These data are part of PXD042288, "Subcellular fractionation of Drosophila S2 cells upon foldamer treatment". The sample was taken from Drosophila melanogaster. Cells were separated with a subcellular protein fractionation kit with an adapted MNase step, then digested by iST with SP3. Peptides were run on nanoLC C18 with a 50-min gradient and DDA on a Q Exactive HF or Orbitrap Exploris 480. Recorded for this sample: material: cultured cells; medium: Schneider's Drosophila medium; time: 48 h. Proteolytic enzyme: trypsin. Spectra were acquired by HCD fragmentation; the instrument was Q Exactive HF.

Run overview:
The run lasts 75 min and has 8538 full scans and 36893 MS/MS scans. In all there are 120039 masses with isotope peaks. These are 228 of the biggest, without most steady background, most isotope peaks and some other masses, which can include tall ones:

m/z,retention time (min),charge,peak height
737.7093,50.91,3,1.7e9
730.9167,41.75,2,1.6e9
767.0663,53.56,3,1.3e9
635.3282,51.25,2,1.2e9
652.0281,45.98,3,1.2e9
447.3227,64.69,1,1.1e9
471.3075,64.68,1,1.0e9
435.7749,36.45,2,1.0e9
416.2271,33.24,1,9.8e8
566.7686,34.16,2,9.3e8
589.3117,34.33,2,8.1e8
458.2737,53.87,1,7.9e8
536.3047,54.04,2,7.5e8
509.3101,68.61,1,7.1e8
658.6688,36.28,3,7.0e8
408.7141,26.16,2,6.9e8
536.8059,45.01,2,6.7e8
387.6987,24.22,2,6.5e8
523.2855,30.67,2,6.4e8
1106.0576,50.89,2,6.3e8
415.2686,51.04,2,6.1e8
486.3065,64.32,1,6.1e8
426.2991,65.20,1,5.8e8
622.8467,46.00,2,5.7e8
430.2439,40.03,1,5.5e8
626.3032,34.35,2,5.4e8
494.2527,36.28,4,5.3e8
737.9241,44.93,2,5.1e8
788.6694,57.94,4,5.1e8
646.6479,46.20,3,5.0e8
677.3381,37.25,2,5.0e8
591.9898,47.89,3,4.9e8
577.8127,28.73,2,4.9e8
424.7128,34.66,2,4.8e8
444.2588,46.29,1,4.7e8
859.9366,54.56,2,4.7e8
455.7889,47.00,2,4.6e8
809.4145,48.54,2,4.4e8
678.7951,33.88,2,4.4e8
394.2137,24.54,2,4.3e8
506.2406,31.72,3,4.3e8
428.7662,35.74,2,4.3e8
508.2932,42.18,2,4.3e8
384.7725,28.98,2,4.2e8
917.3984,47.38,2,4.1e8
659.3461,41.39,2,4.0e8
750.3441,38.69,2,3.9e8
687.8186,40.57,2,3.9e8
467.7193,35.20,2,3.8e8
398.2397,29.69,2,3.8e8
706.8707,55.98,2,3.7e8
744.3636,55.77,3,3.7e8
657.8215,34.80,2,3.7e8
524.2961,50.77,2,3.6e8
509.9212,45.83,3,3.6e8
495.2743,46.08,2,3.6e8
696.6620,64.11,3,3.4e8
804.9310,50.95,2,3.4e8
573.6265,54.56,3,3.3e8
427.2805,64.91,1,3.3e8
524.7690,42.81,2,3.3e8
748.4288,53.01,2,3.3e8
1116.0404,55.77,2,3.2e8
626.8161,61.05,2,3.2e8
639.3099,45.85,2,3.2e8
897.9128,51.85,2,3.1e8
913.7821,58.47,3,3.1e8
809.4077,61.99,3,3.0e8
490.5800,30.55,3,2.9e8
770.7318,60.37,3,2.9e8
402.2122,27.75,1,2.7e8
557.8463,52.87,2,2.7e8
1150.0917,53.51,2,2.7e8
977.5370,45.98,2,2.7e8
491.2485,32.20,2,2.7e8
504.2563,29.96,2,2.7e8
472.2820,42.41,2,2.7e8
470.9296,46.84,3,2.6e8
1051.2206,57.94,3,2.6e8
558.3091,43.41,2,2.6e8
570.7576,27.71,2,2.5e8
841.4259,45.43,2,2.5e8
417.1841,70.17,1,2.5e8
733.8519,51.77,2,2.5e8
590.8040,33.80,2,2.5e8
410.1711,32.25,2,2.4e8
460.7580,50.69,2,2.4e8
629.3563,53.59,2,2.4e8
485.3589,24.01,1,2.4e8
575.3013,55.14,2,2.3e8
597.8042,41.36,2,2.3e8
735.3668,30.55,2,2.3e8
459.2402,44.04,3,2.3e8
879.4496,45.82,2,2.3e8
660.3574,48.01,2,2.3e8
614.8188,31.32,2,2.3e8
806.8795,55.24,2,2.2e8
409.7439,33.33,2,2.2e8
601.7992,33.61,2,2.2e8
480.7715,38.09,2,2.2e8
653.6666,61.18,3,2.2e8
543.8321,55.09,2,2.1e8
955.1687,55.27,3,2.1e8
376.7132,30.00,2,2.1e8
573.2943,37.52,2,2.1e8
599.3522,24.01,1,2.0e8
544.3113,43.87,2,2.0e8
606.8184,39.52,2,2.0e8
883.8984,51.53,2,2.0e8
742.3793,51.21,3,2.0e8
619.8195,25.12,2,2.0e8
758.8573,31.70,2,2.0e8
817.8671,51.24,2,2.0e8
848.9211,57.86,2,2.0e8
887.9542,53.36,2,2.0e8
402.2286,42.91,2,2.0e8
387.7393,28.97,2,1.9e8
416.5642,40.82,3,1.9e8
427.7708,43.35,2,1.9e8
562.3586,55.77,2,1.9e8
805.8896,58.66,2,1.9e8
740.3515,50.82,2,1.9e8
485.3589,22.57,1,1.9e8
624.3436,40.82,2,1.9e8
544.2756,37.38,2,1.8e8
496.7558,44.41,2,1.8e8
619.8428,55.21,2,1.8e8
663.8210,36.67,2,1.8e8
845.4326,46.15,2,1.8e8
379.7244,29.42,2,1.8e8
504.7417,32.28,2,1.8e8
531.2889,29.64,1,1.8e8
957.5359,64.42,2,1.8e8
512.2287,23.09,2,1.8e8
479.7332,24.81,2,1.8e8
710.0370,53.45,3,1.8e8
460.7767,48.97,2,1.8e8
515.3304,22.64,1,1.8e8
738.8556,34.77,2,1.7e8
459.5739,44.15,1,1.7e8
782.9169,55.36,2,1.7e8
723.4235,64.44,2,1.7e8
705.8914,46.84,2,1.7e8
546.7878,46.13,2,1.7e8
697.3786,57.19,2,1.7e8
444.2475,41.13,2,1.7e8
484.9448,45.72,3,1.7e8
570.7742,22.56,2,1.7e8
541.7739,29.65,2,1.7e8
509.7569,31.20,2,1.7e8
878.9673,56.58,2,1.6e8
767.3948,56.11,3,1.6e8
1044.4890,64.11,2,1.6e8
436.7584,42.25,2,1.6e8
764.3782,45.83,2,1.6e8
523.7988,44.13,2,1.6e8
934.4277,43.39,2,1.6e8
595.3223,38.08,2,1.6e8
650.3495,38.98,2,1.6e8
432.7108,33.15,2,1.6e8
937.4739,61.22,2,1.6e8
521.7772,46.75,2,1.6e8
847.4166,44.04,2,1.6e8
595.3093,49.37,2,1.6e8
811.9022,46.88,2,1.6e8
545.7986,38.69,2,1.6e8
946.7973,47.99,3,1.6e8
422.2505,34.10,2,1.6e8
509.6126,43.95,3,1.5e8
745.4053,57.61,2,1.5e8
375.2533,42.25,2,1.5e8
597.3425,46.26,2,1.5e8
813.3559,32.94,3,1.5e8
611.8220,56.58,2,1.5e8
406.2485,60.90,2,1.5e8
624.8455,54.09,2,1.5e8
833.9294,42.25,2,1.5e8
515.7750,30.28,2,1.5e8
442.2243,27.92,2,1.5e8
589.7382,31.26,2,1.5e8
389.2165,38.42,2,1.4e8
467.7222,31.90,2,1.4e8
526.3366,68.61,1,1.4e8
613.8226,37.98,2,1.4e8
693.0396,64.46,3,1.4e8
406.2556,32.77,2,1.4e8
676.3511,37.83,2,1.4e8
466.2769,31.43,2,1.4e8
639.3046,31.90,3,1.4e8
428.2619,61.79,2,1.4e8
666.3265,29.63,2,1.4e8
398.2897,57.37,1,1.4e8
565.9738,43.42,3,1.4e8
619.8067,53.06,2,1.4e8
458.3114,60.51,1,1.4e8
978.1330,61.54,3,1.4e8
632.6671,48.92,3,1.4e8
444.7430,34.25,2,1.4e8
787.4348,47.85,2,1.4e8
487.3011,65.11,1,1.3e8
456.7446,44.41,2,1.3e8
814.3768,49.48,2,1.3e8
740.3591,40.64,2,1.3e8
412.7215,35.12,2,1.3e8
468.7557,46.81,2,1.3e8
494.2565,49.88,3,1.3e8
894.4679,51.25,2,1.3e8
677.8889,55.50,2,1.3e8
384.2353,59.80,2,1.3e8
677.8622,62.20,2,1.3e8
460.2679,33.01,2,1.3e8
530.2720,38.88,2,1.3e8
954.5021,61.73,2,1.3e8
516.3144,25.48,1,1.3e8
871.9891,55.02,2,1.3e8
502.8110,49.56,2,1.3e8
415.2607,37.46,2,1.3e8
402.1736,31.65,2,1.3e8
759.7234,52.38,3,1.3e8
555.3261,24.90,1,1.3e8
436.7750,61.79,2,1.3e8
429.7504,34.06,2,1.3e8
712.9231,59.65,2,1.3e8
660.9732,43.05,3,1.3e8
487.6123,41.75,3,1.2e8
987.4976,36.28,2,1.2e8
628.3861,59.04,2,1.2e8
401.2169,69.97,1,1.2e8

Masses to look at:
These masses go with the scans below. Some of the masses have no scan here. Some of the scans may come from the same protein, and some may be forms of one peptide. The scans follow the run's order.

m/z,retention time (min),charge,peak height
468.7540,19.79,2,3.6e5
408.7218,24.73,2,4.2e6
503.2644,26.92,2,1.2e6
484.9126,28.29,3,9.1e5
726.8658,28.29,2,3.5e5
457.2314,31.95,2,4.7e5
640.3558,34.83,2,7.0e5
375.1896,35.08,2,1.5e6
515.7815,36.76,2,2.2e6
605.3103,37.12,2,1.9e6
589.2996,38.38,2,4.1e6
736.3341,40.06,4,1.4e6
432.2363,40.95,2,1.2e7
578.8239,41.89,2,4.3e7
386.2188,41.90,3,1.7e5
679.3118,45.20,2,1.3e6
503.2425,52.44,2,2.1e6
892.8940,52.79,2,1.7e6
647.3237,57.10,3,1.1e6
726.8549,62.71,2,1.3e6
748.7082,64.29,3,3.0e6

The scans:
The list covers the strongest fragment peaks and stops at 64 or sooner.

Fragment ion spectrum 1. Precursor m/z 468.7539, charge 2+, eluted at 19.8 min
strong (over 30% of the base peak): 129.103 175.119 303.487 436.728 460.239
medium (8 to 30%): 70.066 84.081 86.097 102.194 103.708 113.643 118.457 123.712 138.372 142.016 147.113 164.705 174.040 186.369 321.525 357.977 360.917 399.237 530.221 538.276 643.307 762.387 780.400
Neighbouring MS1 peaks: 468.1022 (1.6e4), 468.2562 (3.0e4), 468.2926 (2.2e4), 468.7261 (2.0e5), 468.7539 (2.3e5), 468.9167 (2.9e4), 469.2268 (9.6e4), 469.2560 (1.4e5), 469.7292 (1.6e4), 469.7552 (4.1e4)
Top candidate: RLEPHER
Conf.: 0.80
Assigned peaks: 70.066 (P immonium); 86.097 (L/I immonium); 175.119 (y1); 399.237 (b3); 460.239 (p-NH3++); 538.276 (y4); 762.387 (b6); 780.400 (y6)

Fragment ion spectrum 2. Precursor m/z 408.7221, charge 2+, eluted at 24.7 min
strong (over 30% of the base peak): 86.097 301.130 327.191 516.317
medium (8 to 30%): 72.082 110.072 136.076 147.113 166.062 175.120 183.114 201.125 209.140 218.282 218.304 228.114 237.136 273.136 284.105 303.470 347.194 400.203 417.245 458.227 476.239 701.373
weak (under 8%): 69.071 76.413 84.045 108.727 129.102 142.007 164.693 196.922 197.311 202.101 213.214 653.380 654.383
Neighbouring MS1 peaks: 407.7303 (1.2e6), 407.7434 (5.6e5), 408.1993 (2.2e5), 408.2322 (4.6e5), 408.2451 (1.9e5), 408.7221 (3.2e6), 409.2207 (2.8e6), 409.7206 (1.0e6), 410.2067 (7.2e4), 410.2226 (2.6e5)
Top candidate: unknown

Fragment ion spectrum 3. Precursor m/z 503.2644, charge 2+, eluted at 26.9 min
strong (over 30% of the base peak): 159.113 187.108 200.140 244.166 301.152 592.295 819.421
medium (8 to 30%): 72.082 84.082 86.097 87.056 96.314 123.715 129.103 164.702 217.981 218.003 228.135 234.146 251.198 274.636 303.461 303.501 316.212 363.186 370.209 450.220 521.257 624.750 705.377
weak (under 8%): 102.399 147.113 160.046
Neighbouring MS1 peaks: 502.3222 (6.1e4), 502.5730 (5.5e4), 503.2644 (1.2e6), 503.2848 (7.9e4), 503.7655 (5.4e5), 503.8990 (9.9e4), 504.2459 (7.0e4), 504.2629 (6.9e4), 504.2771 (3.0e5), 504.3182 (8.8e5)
Top candidate: SVNIAASESK
Conf.: 0.99
Assigned peaks: 72.082 (V immonium); 84.082 (K-NH3 immonium); 86.097 (L/I immonium); 87.056 (N immonium); 129.103 (y1-H2O); 147.113 (y1); 159.113 (a2); 187.108 (b2); 200.140 (internal-NI-CO); 228.135 (internal-NI); 234.146 (y2); 301.152 (b3); 363.186 (y3); 370.209 (internal-NIAA); 450.220 (y4); 521.257 (y5); 592.295 (y6); 705.377 (y7); 819.421 (y8)

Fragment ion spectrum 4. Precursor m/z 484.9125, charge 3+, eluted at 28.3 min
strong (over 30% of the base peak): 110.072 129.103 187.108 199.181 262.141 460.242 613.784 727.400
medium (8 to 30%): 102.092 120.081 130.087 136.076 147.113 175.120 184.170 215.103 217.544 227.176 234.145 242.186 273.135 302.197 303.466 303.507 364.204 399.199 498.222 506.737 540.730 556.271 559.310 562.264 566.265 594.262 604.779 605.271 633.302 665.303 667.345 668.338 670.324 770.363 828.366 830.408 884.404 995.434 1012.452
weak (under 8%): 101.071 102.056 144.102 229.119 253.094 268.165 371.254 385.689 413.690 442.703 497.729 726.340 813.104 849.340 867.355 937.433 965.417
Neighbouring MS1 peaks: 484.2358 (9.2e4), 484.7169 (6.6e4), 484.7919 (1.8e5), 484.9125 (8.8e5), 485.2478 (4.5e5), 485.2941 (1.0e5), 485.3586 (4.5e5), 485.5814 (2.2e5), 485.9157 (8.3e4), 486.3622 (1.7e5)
Top candidate: LIDVQNHAYHDK
Conf.: 0.99
Assigned peaks: 101.071 (Q immonium); 110.072 (H immonium); 129.103 (y1-H2O); 130.087 (y1-NH3); 136.076 (Y immonium); 147.113 (y1); 187.108 (internal-DV-CO); 199.181 (a2); 215.103 (internal-DV); 227.176 (b2); 229.119 (internal-ID); 253.094 (internal-HD); 262.141 (y2); 385.689 (y6++); 399.199 (y3); 442.703 (y7++); 497.729 (y8-H2O++); 498.222 (y8-NH3++); 506.737 (y8++); 556.271 (y9++); 562.264 (y4); 604.779 (y10-H2O++); 605.271 (y10-NH3++); 613.784 (y10++); 633.302 (y5); 670.324 (y11++); 770.363 (y6); 884.404 (y7); 995.434 (y8-NH3); 1012.452 (y8)

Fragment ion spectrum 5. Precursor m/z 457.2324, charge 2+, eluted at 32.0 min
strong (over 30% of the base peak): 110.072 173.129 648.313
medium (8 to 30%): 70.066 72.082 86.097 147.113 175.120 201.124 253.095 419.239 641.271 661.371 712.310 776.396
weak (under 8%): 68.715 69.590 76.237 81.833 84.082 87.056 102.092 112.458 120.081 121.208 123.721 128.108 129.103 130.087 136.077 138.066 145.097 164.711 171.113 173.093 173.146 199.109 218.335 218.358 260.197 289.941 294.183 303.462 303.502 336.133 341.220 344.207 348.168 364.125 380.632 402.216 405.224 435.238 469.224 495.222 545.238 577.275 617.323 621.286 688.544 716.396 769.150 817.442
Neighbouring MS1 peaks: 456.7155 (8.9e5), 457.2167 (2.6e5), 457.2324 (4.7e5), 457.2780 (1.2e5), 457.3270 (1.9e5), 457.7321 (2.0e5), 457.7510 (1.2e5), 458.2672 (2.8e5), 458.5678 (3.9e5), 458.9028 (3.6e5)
Top candidate: HDLEPFR
Conf.: 0.95
Assigned peaks: 70.066 (P immonium); 86.097 (L/I immonium); 110.072 (H immonium); 120.081 (F immonium); 175.120 (y1); 253.095 (b2); 348.168 (b3-H2O); 402.216 (y3-NH3); 419.239 (y3); 495.222 (b4); 661.371 (y5); 776.396 (y6)

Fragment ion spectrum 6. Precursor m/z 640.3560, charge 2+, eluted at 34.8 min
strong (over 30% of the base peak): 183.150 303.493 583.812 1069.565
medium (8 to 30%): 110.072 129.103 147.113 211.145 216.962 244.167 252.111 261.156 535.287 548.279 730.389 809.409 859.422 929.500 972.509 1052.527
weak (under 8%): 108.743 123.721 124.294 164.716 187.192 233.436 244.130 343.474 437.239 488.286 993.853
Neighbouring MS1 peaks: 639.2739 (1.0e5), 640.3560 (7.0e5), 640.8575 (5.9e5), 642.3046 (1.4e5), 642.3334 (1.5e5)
Top candidate: LPPLENQVQNK
Conf.: 0.99
Assigned peaks: 129.103 (y1-H2O); 147.113 (y1); 183.150 (a2); 211.145 (b2); 244.130 (y2-NH3); 261.156 (y2); 437.239 (internal-PPLE); 488.286 (y4); 535.287 (y9++); 583.812 (y10++); 730.389 (y6); 859.422 (y7); 972.509 (y8); 1069.565 (y9)

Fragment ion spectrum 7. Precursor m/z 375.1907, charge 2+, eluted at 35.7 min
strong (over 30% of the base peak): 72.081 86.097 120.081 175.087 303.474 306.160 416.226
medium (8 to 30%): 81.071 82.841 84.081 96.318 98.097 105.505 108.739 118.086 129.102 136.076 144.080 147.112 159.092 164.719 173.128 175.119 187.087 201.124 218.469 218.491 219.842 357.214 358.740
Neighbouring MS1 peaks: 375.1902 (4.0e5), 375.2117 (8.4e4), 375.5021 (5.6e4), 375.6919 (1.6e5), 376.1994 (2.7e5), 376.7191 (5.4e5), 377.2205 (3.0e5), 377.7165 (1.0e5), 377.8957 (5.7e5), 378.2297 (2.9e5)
Top candidate: none found

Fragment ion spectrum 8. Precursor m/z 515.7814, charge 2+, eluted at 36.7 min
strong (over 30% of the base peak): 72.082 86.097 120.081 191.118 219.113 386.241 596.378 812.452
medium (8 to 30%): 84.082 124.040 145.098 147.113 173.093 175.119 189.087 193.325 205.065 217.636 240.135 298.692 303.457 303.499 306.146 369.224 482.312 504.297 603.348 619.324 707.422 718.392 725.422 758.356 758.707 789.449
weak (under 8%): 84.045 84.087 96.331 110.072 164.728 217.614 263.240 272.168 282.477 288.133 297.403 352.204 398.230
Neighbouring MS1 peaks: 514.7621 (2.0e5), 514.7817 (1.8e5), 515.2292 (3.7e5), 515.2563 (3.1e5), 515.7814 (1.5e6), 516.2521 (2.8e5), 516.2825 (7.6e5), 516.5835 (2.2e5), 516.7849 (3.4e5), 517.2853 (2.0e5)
Top candidate: AFSEPLPAAK
Conf.: 0.99
Assigned peaks: 84.045 (E-H2O immonium); 84.082 (K-NH3 immonium); 86.097 (L/I immonium); 120.081 (F immonium); 147.113 (y1); 191.118 (a2); 219.113 (b2); 240.135 (internal-PAA); 288.133 (b3-H2O); 298.692 (y6++); 306.146 (b3); 386.241 (y4); 596.378 (y6); 725.422 (y7); 812.452 (y8)

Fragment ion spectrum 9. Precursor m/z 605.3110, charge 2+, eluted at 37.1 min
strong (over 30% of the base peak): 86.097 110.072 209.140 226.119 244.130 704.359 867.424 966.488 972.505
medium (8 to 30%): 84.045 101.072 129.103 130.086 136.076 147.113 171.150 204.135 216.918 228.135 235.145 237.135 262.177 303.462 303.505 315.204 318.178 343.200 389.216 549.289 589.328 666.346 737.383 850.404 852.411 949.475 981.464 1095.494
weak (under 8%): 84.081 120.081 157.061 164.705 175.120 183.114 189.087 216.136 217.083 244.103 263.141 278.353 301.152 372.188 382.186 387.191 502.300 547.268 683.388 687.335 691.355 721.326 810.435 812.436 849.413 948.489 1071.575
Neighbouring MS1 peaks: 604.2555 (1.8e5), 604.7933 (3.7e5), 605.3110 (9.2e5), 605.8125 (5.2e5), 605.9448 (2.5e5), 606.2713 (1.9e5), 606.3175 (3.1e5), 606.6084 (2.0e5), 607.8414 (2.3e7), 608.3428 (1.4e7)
Top candidate: GSVVYDSLANGK
Conf.: 0.99
Assigned peaks: 84.081 (K-NH3 immonium); 86.097 (L/I immonium); 129.103 (y1-H2O); 130.086 (y1-NH3); 136.076 (Y immonium); 147.113 (y1); 204.135 (y2); 216.136 (a3); 226.119 (b3-H2O); 235.145 (internal-VY-CO); 244.130 (b3); 263.141 (internal-VY); 301.152 (y3-NH3); 315.204 (a4); 318.178 (y3); 343.200 (b4); 372.188 (y4-NH3); 387.191 (internal-DSLA); 389.216 (y4); 502.300 (y5); 589.328 (y6); 687.335 (y7-NH3); 704.359 (y7); 849.413 (y8-H2O); 850.404 (y8-NH3); 867.424 (y8); 948.489 (y9-H2O); 949.475 (y9-NH3); 966.488 (y9)

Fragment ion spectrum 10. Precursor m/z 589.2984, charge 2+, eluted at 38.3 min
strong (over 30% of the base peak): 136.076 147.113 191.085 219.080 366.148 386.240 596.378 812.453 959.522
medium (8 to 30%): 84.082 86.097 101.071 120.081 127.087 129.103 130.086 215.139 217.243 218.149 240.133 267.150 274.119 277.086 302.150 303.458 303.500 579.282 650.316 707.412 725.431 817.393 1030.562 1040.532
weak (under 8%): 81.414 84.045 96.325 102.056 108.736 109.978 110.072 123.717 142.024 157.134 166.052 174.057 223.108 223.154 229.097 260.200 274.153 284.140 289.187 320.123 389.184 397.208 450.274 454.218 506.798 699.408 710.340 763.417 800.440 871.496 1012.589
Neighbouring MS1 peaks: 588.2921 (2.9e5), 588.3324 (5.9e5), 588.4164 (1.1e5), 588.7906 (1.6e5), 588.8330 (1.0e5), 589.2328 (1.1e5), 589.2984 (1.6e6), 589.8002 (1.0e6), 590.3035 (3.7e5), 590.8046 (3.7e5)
Against scan 8, the neutral mass is about 147.03 Da heavier. Shared peaks include that scan's y1, y4, y6 and y8. Shifted by that mass: that scan's b2 to 366.148 (b3 here).
Top candidate: M(ox)AFSEPLPAAK
Conf.: 0.99
Assigned peaks: 84.045 (E-H2O immonium); 84.082 (K-NH3 immonium); 86.097 (L/I immonium); 102.056 (E immonium); 120.081 (F immonium); 129.103 (y1-H2O); 130.086 (y1-NH3); 147.113 (y1); 191.085 (a2); 218.149 (y2); 219.080 (b2); 240.133 (internal-PAA); 289.187 (y3); 302.150 (b3-CH4SO); 366.148 (b3); 386.240 (y4); 389.184 (b4-CH4SO); 450.274 (internal-PLPAA); 596.378 (y6); 707.412 (y7-H2O); 812.453 (y8); 959.522 (y9); 1030.562 (y10)

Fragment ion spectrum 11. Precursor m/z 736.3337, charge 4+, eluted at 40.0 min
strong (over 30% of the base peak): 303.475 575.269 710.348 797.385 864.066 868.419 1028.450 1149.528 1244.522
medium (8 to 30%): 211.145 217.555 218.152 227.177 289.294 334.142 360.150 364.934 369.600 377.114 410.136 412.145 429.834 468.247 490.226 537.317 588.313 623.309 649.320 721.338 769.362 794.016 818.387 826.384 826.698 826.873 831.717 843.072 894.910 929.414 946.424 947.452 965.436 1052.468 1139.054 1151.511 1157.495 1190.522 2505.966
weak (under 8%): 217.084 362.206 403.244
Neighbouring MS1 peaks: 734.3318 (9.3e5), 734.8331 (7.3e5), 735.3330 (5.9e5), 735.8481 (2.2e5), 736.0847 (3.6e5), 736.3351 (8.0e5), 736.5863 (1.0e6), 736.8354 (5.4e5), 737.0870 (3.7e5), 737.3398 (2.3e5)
Top candidate: TSYPIDETM(ox)VHNGPPHPSNYGYSYAK isolated at M+1
Conf.: 0.90
Assigned peaks: 218.152 (y2); 334.142 (b3-H2O); 468.247 (y4); 575.269 (y10++); 769.362 (y14++); 794.016 (y21+++); 826.384 (y15++); 831.717 (y22+++); 864.066 (y23+++); 894.910 (y16++); 965.436 (y8); 1052.468 (y9); 1149.528 (y10); 1190.522 (y21++)

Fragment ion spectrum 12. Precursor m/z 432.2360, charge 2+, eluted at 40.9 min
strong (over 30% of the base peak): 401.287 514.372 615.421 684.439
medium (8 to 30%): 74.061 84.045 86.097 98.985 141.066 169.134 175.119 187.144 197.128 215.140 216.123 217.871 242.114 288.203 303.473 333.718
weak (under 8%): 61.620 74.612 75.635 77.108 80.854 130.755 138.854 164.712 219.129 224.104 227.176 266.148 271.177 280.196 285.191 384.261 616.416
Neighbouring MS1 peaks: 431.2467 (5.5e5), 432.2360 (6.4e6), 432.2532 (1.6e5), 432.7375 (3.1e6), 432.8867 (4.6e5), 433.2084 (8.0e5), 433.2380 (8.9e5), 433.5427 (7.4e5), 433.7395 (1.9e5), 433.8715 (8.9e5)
Top candidate: SC[+58.0055]LTIIR
Conf.: 0.60
Not ruled out: SC[+58.0055]TLIIR (prob. 0.05)
The peaks leave doubt about the order of one residue pair.
Assigned peaks under the best match: 74.061 (T immonium); 86.097 (L/I immonium); 175.119 (y1); 271.177 (y2-NH3); 288.203 (y2); 384.261 (y3-NH3); 401.287 (y3); 615.421 (y5)

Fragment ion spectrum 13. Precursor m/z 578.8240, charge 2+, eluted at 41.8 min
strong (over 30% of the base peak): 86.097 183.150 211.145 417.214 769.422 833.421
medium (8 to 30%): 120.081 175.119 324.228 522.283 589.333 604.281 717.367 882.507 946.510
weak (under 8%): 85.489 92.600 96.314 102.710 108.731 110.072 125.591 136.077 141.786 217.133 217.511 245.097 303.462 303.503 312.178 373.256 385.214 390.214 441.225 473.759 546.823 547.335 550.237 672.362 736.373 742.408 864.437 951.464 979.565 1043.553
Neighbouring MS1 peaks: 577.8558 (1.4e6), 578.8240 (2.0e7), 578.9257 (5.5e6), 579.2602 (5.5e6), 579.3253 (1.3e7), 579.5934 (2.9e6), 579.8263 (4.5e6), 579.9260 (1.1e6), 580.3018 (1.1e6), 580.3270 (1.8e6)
Top candidate: LPLPM(ox)SEVVR
Conf.: 0.99
Assigned peaks: 86.097 (L/I immonium); 175.119 (y1); 183.150 (a2); 211.145 (b2); 245.097 (internal-PM(ox)); 324.228 (b3); 373.256 (y3); 385.214 (y7-CH4SO++); 417.214 (y7++); 473.759 (y8++); 522.283 (y9++); 546.823 (p-CH4SO++); 589.333 (y5); 736.373 (y6); 769.422 (y7-CH4SO); 833.421 (y7); 882.507 (y8-CH4SO); 946.510 (y8); 979.565 (y9-CH4SO); 1043.553 (y9)

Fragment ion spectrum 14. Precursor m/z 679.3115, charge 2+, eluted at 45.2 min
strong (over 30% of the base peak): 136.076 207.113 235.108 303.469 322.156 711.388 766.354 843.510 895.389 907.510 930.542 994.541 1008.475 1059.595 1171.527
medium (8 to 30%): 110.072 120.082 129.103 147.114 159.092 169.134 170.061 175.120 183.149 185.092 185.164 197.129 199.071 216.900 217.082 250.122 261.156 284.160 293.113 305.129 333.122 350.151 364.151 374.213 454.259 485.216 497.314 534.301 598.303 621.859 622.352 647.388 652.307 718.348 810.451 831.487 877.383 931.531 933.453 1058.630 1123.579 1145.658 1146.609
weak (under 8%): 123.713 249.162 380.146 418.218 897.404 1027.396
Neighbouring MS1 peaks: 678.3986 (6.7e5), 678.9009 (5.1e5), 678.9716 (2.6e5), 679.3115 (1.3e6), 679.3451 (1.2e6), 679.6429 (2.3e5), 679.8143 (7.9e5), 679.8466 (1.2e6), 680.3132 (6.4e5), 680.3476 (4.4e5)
Top candidate: WYIENYDQAR
Conf.: 0.99
Assigned peaks: 136.076 (Y immonium); 159.092 (W immonium); 175.120 (y1); 322.156 (a2); 350.151 (b2); 374.213 (y3); 652.307 (y5); 766.354 (y6); 877.383 (y7-H2O); 895.389 (y7); 1008.475 (y8); 1171.527 (y9)
Looks chimeric with: AYESPVIIYM(ox)R, 2+, precursor 679.34. Ions: 235.108 (b2); 364.151 (b3); 485.216 (y3); 598.303 (y4); 711.388 (y5); 810.451 (y6); 907.510 (y7); 994.541 (y8); 1123.579 (y9)

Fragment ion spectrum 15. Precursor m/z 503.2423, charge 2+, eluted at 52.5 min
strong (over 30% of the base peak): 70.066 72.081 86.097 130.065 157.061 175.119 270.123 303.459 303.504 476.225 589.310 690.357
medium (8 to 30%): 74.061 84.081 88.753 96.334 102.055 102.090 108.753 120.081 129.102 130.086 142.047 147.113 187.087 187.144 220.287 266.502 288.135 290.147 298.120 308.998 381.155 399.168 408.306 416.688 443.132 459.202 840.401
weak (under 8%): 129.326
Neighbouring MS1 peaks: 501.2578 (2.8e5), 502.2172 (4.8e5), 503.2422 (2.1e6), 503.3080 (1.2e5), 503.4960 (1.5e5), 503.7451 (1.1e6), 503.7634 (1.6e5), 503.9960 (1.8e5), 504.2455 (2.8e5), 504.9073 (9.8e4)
Top candidate: EWTLWDR
Conf.: 0.99
Assigned peaks: 74.061 (T immonium); 86.097 (L/I immonium); 102.055 (a1); 175.119 (y1); 288.135 (a2); 290.147 (y2); 298.120 (b2-H2O); 399.168 (b3-H2O); 459.202 (y3-NH3); 476.225 (y3); 589.310 (y4); 690.357 (y5)

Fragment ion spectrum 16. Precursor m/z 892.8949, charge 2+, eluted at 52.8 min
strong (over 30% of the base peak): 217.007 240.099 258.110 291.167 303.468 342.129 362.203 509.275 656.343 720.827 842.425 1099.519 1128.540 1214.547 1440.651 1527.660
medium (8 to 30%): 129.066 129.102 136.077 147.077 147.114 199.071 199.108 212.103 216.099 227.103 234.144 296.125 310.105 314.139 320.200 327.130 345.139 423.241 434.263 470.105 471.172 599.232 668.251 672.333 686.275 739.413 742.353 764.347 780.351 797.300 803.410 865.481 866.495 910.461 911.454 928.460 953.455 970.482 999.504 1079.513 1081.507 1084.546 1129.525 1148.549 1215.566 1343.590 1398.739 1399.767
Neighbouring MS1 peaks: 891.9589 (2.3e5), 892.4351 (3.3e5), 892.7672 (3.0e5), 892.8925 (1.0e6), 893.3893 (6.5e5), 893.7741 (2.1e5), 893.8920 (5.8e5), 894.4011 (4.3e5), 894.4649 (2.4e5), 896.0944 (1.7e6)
Top candidate: EQSPEDEQWFFAGSK
Conf.: 0.99
Assigned peaks: 129.066 (internal-AG); 129.102 (y1-H2O); 147.114 (y1); 199.108 (internal-PE-CO); 216.099 (internal-QS); 227.103 (internal-PE); 234.144 (y2); 240.099 (b2-H2O); 258.110 (b2); 291.167 (y3); 327.130 (b3-H2O); 342.129 (internal-PED); 345.139 (b3); 362.203 (y4); 471.172 (internal-PEDE); 509.275 (y5); 599.232 (internal-PEDEQ); 656.343 (y6); 668.251 (b6-H2O); 686.275 (b6); 720.827 (y12++); 764.347 (y13++); 797.300 (b7-H2O); 842.425 (y7); 953.455 (y8-NH3); 970.482 (y8); 1081.507 (y9-H2O); 1099.519 (y9); 1214.547 (y10); 1343.590 (y11); 1440.651 (y12); 1527.660 (y13)

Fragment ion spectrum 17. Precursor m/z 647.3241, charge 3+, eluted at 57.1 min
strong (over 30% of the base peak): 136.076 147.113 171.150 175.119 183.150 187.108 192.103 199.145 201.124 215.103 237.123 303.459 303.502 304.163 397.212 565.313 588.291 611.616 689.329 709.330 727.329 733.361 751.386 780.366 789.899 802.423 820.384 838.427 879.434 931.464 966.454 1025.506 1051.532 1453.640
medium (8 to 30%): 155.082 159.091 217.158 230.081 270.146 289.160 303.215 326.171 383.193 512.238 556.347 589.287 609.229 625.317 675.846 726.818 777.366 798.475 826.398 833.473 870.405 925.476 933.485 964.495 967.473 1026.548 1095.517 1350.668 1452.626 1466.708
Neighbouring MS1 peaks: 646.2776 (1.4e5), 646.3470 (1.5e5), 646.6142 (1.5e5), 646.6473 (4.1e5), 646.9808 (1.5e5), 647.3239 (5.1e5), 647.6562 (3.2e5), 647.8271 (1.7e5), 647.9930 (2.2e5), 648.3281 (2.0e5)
Top candidate: YTPLDGELSNVWFDRK
Conf.: 0.99
Assigned peaks: 136.076 (Y immonium); 147.113 (y1); 159.091 (W immonium); 237.123 (a2); 303.215 (y2); 326.171 (internal-PLD); 383.193 (internal-PLDG); 512.238 (internal-PLDGE); 565.313 (y4); 625.317 (internal-PLDGEL); 675.846 (y11++); 733.361 (y12++); 751.386 (y5); 789.899 (y13++); 838.427 (y14++); 964.495 (y7); 1051.532 (y8); 1350.668 (y11)

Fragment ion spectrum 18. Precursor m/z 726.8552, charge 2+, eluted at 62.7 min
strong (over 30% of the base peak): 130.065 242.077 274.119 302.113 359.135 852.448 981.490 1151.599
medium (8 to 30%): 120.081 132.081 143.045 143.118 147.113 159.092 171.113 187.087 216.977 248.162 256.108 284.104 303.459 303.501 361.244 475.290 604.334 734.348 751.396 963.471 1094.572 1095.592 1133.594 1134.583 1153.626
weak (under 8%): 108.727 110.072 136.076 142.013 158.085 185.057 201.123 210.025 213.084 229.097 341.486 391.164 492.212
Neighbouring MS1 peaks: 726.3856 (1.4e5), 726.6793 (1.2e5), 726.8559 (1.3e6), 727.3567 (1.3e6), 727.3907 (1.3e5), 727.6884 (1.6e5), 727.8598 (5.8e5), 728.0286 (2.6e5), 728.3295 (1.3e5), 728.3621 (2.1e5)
Top candidate: DWGLETFENLTK
Conf.: 0.99
Assigned peaks: 120.081 (F immonium); 143.118 (internal-GL-CO); 147.113 (y1); 159.092 (W immonium); 171.113 (internal-GL); 248.162 (y2); 274.119 (a2); 284.104 (b2-H2O); 302.113 (b2); 359.135 (b3); 361.244 (y3); 391.164 (internal-FEN); 475.290 (y4); 492.212 (internal-TFEN); 604.334 (y5); 751.396 (y6); 852.448 (y7); 963.471 (y8-H2O); 981.490 (y8); 1094.572 (y9); 1133.594 (y10-H2O); 1134.583 (y10-NH3); 1151.599 (y10)

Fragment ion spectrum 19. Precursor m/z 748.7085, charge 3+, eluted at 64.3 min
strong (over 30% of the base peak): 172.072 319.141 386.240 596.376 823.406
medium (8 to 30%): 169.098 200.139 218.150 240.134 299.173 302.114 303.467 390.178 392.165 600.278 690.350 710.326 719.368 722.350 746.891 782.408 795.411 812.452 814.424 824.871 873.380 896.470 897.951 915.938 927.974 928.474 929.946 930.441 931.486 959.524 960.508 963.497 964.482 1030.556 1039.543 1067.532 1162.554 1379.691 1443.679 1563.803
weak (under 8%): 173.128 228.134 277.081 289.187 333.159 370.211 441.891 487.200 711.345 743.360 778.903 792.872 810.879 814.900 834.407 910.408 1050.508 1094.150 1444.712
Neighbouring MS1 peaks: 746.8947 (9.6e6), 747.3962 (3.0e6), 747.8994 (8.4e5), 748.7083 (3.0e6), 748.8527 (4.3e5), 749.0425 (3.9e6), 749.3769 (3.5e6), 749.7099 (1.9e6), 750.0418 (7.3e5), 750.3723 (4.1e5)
Top candidate: no peptide assigned

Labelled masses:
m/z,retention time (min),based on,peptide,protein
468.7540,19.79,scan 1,RLEPHER (uncertain),"Uba1, if the peptide is right"
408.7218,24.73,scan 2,unassigned,-
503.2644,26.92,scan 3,SVNIAASESK,palmitoyl-protein hydrolase (Q9VGV9)
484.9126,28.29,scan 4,LIDVQNHAYHDK,Gmer
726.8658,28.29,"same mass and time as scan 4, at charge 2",LIDVQNHAYHDK,Gmer
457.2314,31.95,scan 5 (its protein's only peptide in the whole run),HDLEPFR,Arl6IP1 (rests on one peptide)
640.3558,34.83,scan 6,LPPLENQVQNK,palmitoyl-protein hydrolase (Q9VGV9)
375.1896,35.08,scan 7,unassigned,-
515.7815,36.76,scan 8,AFSEPLPAAK,Uba1
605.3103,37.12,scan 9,GSVVYDSLANGK,palmitoyl-protein hydrolase (Q9VGV9)
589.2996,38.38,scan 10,M(ox)AFSEPLPAAK,Uba1
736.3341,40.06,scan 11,TSYPIDETM(ox)VHNGPPHPSNYGYSYAK isolated at M+1,Gmer
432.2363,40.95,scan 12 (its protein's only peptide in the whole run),SC[+58.0055]LTIIR (uncertain),"Sbf, if the peptide is right (rests on one peptide)"
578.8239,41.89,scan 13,LPLPM(ox)SEVVR,Uba1
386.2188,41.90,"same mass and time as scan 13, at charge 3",LPLPM(ox)SEVVR,Uba1
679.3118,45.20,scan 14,WYIENYDQAR,Gmer
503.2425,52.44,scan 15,EWTLWDR,Uba1
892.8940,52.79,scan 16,EQSPEDEQWFFAGSK,Gmer
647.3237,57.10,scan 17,YTPLDGELSNVWFDRK,palmitoyl-protein hydrolase (Q9VGV9)
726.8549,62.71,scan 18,DWGLETFENLTK,palmitoyl-protein hydrolase (Q9VGV9)
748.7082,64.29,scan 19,unassigned,-

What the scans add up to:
- Scans 3, 6, 9, 17 and 18: 5 peptides of palmitoyl-protein hydrolase (Dmel\CG6567, Q9VGV9). These scans cover residues 60-85, 148-159, 180-191 and 224-234 of its 235 residues.
- Scans 4, 11, 14 and 16: 4 peptides of Probable GDP-L-fucose synthase (Gmer, Q9W1X8). These scans cover residues 23-37, 115-140, 142-153 and 311-320 of its 321 residues.
- Scans 8, 10, 13 and 15: 4 peptides of E1 ubiquitin-activating enzyme (Uba1, Q8T0L3). These scans cover residues 1073-1083, 1090-1096 and 1144-1153 of its 1191 residues. Scan 1 may belong here too.